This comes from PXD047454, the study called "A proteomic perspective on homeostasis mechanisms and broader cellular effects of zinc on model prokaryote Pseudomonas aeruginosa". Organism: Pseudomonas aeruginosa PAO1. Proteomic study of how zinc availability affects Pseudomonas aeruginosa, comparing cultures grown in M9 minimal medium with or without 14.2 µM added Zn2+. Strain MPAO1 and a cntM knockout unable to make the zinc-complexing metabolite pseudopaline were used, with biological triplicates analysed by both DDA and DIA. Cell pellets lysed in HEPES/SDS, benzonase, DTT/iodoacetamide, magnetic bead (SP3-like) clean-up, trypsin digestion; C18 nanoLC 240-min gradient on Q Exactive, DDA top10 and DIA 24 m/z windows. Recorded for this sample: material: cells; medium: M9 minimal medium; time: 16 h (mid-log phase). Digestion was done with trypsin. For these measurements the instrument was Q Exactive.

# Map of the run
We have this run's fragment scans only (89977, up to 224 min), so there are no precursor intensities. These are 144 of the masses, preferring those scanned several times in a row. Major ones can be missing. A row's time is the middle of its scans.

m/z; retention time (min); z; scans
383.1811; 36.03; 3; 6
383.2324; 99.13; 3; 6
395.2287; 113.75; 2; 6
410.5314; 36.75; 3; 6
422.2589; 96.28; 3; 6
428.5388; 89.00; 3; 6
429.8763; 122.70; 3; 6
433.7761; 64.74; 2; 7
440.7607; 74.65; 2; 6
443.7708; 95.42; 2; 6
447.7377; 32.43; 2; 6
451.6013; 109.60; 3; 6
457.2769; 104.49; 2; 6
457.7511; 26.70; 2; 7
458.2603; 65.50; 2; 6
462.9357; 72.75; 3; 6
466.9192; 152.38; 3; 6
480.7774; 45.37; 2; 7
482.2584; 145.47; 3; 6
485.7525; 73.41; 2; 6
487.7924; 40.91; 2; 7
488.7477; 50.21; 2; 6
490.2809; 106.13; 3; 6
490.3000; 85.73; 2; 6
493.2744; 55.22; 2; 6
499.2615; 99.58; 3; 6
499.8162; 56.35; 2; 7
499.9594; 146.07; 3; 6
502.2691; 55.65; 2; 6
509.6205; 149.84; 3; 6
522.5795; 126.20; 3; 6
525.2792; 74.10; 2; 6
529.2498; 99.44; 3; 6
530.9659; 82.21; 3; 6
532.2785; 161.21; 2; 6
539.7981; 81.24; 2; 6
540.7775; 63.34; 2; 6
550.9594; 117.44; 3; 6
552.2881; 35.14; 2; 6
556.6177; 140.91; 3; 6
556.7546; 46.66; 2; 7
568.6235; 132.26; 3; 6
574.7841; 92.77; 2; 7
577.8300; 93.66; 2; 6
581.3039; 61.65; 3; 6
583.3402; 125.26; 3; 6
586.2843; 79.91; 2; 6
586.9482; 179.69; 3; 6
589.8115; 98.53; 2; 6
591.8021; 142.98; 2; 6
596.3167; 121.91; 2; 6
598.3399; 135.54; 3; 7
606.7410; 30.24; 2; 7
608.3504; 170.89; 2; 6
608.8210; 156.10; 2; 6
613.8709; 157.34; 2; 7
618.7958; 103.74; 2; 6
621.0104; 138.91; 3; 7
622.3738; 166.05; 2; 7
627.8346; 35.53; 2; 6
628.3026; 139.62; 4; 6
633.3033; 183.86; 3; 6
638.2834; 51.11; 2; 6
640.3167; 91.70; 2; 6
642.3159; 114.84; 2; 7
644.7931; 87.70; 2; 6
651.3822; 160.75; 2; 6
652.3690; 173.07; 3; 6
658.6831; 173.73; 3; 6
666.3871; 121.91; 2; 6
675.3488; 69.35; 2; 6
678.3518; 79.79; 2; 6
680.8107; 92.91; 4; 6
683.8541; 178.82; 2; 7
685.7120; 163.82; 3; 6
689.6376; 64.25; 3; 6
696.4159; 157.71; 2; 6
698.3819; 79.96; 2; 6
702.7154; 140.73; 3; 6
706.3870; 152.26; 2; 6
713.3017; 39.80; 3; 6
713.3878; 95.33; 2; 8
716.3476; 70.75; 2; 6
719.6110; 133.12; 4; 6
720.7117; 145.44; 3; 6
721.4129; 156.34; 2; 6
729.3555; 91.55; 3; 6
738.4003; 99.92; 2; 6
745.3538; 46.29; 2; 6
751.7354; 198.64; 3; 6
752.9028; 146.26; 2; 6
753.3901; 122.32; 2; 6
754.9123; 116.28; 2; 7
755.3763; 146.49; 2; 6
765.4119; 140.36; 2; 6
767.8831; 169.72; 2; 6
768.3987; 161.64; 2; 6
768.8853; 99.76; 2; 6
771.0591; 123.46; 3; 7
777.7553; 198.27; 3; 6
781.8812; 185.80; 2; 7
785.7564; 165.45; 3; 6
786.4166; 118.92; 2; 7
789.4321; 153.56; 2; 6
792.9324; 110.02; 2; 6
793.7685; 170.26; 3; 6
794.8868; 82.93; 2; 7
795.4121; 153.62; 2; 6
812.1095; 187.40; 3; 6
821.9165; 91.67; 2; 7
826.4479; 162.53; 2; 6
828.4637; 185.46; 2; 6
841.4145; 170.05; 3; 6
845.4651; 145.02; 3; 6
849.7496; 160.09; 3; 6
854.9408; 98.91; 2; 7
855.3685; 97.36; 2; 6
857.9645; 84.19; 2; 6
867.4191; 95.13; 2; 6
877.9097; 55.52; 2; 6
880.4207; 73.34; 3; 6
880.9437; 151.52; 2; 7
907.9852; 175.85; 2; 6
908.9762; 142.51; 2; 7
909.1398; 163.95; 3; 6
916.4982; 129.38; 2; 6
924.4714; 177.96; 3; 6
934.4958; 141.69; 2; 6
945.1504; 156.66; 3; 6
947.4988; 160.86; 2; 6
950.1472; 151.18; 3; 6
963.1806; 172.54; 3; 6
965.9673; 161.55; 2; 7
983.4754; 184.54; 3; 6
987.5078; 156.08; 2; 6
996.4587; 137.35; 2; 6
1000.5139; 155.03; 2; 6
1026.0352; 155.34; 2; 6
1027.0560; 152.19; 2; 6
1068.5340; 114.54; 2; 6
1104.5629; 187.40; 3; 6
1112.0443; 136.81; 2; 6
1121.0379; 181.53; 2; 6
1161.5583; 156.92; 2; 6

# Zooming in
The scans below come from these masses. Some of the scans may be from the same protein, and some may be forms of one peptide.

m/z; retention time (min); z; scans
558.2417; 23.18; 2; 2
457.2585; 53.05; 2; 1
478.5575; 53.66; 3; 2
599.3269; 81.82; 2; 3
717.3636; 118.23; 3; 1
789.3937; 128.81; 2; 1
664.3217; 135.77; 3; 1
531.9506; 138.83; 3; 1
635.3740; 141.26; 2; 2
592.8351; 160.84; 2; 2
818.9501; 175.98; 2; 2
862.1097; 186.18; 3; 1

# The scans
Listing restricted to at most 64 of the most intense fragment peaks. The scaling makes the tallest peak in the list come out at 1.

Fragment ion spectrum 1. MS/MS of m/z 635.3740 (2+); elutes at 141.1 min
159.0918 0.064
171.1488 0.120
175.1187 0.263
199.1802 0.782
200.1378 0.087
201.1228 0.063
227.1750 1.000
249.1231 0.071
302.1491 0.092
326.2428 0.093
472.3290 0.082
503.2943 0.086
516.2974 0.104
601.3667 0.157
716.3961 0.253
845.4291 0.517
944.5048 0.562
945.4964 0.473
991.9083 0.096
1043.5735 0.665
Assignments: {"y1 +R": 175.12, "y4 +ALL": 472.33, "y5 +E": 601.37, "y6 +D": 716.40, "y7 +E": 845.43, "y8 +V": 944.50, "y9 +V": 1043.57, "b2 +LL": 227.18, "b3 +V": 326.24, "a2": 199.18}
Peptide candidates:
- LLVVEDEALLR	99%
Protein: Two-component response regulator PhoP (phoP, Q9I4F9)

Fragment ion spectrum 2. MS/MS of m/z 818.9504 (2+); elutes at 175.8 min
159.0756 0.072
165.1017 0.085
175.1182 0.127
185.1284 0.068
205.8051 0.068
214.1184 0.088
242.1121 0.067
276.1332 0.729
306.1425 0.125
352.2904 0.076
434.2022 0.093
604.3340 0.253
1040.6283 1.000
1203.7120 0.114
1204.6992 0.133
Assignments: {"y6": 604.33, "y10": 1040.63, "y11 +Y": 1203.71, "b2 +SA": 159.08, "b3 +F": 306.14, "b4 +Q": 434.20, "internal AL": 185.13, "internal FQ": 276.13}
Peptide candidates:
- SAFQYPLLIGSEALK	90%
Protein: Retropepsin-like aspartic endopeptidase domain-containing protein (PA1768, Q9I2X1)

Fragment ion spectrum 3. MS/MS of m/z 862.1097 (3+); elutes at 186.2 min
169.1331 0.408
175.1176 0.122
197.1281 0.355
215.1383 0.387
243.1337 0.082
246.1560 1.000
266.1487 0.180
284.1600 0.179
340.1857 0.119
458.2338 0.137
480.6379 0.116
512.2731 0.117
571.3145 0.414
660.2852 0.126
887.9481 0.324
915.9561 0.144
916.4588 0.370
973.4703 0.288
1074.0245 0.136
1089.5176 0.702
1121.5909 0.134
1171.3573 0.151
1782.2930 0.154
Assignments: {"y1 +R": 175.12, "y2 +A": 246.16, "y4 +PD": 458.23, "y5 +L": 571.31, "y17++": 915.96, "y18++ +D": 973.47, "b2 +EI": 243.13, "b3 +P": 340.19, "a2": 215.14, "internal PV-CO": 169.13, "internal PV": 197.13, "internal PVS-H2O": 266.15, "internal PVS": 284.16}
Peptide candidates:
- EIPVSIDGPC(+57.02)GPLEALHLDLPDAR	90%
Protein: Thioesterase domain-containing protein (PA4440, Q9HVX5)

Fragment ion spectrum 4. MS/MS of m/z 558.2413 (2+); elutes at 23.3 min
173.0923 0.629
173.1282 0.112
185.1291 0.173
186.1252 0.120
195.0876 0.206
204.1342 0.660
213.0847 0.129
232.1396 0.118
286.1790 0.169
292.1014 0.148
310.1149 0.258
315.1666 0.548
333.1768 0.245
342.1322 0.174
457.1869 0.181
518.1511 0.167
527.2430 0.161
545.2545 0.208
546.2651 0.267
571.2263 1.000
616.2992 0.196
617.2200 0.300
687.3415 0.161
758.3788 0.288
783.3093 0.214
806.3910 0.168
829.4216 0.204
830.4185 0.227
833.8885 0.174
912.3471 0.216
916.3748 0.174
Assignments: {"y2 +GK": 204.13, "y3 +E": 333.18, "y5 +PD": 545.25, "b2 +HG": 195.09, "b3 +D": 310.11, "b4 +F": 457.19, "b5 +N": 571.23, "b7 +PD": 783.31, "b8 +E": 912.35, "y2-H2O": 186.13, "y3-H2O": 315.17, "y5-H2O": 527.24, "b3-H2O": 292.10, "internal PD": 213.08, "internal PDE": 342.13}
Peptide candidates:
- HGDFNPDEGK	99%
Protein: Retropepsin-like aspartic endopeptidase domain-containing protein (PA1768, Q9I2X1)

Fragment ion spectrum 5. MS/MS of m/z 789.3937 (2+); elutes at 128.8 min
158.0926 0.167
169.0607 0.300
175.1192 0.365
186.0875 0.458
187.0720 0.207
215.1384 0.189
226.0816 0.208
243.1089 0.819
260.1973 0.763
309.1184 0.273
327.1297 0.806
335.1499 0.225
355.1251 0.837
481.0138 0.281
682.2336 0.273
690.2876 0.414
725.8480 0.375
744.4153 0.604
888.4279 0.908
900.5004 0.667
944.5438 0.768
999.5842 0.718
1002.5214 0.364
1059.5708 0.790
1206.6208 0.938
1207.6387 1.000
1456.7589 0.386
Assignments: {"y2 +LK": 260.20, "y8": 944.54, "y9 +D": 1059.57, "b2 +AN": 186.09, "b3 +G": 243.11, "b2-NH3": 169.06, "b3-NH3": 226.08, "b4-NH3": 355.13, "a2": 158.09, "internal GE": 187.07}
Peptide candidates:
- ANGEFDSLNQEILK	99%
Protein: DUF485 domain-containing protein (PA3235, Q9HZ05)

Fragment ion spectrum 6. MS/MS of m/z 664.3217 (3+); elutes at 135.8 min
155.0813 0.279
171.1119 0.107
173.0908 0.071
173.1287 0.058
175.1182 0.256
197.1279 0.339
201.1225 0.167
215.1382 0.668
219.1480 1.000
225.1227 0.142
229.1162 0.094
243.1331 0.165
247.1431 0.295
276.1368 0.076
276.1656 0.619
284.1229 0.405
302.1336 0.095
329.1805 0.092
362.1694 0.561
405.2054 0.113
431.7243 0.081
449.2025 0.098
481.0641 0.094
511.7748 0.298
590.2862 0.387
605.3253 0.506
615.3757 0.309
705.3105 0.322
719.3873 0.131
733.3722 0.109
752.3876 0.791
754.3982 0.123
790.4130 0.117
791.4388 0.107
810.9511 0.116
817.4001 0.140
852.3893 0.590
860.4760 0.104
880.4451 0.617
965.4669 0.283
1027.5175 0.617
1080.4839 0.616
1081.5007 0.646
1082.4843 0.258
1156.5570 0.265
Assignments: no ion series assigned
Peptide candidates: unassigned
A peptide near this m/z would explain some peaks: ATEFQFTVTER, charge 2, m/z 664.83; its peaks: b2 173.09, y1 175.12, b3 302.13, b4 449.20, y5 605.33, y8 1027.52, y9 1156.56

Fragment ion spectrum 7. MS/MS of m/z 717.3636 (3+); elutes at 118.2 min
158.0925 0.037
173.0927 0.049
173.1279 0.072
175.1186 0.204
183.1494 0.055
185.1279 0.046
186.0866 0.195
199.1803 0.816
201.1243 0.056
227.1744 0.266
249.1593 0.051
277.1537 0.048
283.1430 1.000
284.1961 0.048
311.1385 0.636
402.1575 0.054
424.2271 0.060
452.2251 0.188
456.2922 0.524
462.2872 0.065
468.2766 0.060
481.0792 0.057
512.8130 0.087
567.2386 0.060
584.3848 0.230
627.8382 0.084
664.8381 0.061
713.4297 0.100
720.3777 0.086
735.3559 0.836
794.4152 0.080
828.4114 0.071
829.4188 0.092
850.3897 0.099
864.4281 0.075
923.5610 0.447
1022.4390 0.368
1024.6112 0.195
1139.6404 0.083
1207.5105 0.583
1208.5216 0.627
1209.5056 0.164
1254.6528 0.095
Assignments: {"y1 +R": 175.12, "y4 +PLA": 456.29, "y5 +K": 584.38, "y6 +E": 713.43, "y8 +PI": 923.56, "y8++": 462.29, "y9 +T": 1024.61, "y9++": 512.81, "y10 +D": 1139.64, "y11 +D": 1254.65, "y11++": 627.84, "y13++ +NA": 720.38, "y15++ +TD": 828.41, "b2 +FY": 311.14, "b3 +L": 424.23, "y1-NH3": 158.09, "b11-H2O": 1209.51, "a2": 283.14, "internal AT": 173.09, "internal LA": 185.13, "internal NA": 186.09, "internal YL-CO": 249.16, "internal YL": 277.15}
Peptide candidates:
- FYLATDNADDTPIEKPLAR	99%
Protein: Retropepsin-like aspartic endopeptidase domain-containing protein (PA1768, Q9I2X1)
Probable co-eluting peptide: LIGQGDDPWGGYR, charge 2, m/z 717.34; its peaks: b2 227.17, b3 284.20, y4 452.23, y6 735.36, y11 1207.51

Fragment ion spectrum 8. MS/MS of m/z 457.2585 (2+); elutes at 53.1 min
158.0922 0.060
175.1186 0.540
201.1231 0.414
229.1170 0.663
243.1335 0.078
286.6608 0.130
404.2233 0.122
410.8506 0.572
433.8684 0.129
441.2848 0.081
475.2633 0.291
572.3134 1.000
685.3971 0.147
Assignments: {"y1 +R": 175.12, "y4 +AAS": 404.22, "y5 +A": 475.26, "y6 +P": 572.31, "y6++": 286.66, "y7 +I": 685.40, "b2 +VE": 229.12, "y1-NH3": 158.09, "a2": 201.12, "internal EI": 243.13}
Peptide candidates:
- VEIPAAASR	99%
Protein: Di/tripeptide transport ATP-binding protein DppD (dppD, A0A0H2ZGN6)

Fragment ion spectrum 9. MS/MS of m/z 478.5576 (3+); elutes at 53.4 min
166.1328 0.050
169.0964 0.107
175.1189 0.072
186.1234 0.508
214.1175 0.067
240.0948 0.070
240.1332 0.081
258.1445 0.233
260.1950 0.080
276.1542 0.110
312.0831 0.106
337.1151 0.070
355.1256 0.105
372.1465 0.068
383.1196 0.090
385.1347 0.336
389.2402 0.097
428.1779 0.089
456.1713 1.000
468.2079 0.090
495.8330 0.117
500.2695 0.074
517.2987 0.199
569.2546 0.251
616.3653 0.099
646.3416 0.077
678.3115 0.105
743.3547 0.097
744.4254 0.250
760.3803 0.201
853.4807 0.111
Assignments: no ion series assigned
Peptide candidates: none found

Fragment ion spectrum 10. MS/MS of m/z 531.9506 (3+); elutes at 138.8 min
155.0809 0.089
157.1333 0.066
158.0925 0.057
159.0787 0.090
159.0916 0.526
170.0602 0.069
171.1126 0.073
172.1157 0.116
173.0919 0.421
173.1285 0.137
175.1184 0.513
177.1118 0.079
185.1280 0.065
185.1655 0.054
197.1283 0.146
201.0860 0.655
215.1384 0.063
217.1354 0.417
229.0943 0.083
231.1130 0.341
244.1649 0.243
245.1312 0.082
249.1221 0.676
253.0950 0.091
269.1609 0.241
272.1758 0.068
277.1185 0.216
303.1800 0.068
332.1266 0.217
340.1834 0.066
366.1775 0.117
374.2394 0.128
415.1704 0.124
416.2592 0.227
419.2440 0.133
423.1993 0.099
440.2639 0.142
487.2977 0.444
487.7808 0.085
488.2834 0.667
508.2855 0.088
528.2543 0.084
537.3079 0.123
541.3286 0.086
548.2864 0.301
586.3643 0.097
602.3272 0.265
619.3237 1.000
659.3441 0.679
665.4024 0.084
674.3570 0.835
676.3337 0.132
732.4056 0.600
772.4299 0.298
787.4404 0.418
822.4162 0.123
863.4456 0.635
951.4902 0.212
Assignments: {"y1 +R": 175.12, "y2 +Q": 303.18, "y3 +L": 416.26, "y4 +A": 487.30, "y5 +D": 602.33, "y6 +G": 659.34, "y7 +L": 772.43, "b3 +DLH": 366.18, "b4 +G": 423.20, "b8": 822.42, "y1-NH3": 158.09, "y13-H2O++": 674.36, "b7-H2O": 676.33}
Peptide candidates:
- DLHGLSAQLGDALQR	99%
Protein: Methyl-accepting chemotaxis protein CtpH (ctpH, G3XDA3)

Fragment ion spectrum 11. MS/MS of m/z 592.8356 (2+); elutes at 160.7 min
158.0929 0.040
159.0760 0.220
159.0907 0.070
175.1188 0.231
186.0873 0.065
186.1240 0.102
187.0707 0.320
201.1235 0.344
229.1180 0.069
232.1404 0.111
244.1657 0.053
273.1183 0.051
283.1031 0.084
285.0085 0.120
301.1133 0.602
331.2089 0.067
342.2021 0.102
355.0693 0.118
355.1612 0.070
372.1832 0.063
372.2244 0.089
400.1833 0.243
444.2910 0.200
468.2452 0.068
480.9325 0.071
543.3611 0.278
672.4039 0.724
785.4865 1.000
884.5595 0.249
Assignments: {"y1 +R": 175.12, "y2 +G": 232.14, "y3 +V": 331.21, "y4 +L": 444.29, "y5 +V": 543.36, "y6 +E": 672.40, "y7 +I": 785.49, "y8 +V": 884.56, "b2 +DA": 187.07, "b3 +N": 301.11, "b4 +V": 400.18, "y1-NH3": 158.09, "b3-H2O": 283.10, "a2": 159.08, "a3": 273.12, "internal AN": 186.09, "internal EV-CO": 201.12, "internal EV": 229.12, "internal VIE": 342.20}
Peptide candidates:
- DANVIEVLVGR	99%
Protein: Two-component response regulator PhoP (phoP, Q9I4F9)

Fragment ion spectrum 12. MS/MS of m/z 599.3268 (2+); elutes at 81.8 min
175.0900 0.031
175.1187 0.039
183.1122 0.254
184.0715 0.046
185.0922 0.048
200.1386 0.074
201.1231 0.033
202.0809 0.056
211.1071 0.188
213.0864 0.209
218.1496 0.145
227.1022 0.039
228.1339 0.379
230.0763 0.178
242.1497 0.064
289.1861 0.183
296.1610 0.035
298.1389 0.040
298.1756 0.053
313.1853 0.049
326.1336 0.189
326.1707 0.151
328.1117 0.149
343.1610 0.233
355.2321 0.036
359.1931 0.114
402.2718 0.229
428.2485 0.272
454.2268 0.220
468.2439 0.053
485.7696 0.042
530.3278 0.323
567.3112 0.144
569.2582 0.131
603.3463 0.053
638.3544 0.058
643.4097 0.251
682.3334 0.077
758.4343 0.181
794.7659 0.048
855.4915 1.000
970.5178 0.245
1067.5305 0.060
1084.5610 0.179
Assignments: {"y2 +AK": 218.15, "y3 +A": 289.19, "y4 +L": 402.27, "y5 +Q": 530.33, "y6 +I": 643.41, "y7 +D": 758.43, "y8 +P": 855.49, "y8++": 428.25, "y9 +D": 970.52, "y10 +N": 1084.56, "b2 +IN": 228.13, "b3 +D": 343.16, "y2-NH3": 201.12, "y10-NH3": 1067.53, "b2-NH3": 211.11, "b3-NH3": 326.13, "a2": 200.14, "internal DP-CO": 185.09, "internal ND-CO": 202.08, "internal DP": 213.09, "internal ND": 230.08, "internal IQ": 242.15, "internal QLA": 313.19, "internal PDI": 326.17, "internal DPD": 328.11, "internal IQL": 355.23, "internal PDIQ": 454.23, "internal PDIQL": 567.31}
Peptide candidates:
- INDPDIQLAAK	99%
Protein: Retropepsin-like aspartic endopeptidase domain-containing protein (PA1768, Q9I2X1)

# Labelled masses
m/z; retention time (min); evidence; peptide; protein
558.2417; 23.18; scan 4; HGDFNPDEGK; Retropepsin-like aspartic endopeptidase domain-containing protein (Q9I2X1)
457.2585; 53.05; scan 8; VEIPAAASR; dppD
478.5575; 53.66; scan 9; no label; -
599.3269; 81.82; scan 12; INDPDIQLAAK; Retropepsin-like aspartic endopeptidase domain-containing protein (Q9I2X1)
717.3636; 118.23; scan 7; FYLATDNADDTPIEKPLAR; Retropepsin-like aspartic endopeptidase domain-containing protein (Q9I2X1)
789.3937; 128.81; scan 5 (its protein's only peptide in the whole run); ANGEFDSLNQEILK; DUF485 domain-containing protein (Q9HZ05) (rests on one peptide)
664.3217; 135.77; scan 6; no label; -
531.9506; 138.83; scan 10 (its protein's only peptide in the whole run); DLHGLSAQLGDALQR; ctpH (rests on one peptide)
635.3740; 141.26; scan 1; LLVVEDEALLR; phoP
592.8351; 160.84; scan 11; DANVIEVLVGR; phoP
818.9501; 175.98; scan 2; SAFQYPLLIGSEALK; Retropepsin-like aspartic endopeptidase domain-containing protein (Q9I2X1)
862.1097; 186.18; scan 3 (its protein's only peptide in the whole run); EIPVSIDGPC(+57.02)GPLEALHLDLPDAR; Thioesterase domain-containing protein (Q9HVX5) (rests on one peptide)

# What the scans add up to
- Scans 1 and 11: 2 peptides of Two-component response regulator PhoP (phoP, Q9I4F9). These scans cover residues 3-13 and 186-196 of its 225 residues.
- Scans 2, 4, 7 and 12: 4 peptides of Retropepsin-like aspartic endopeptidase domain-containing protein (PA1768, Q9I2X1). These scans cover residues 36-46, 74-92, 100-109 and 138-152 of its 179 residues.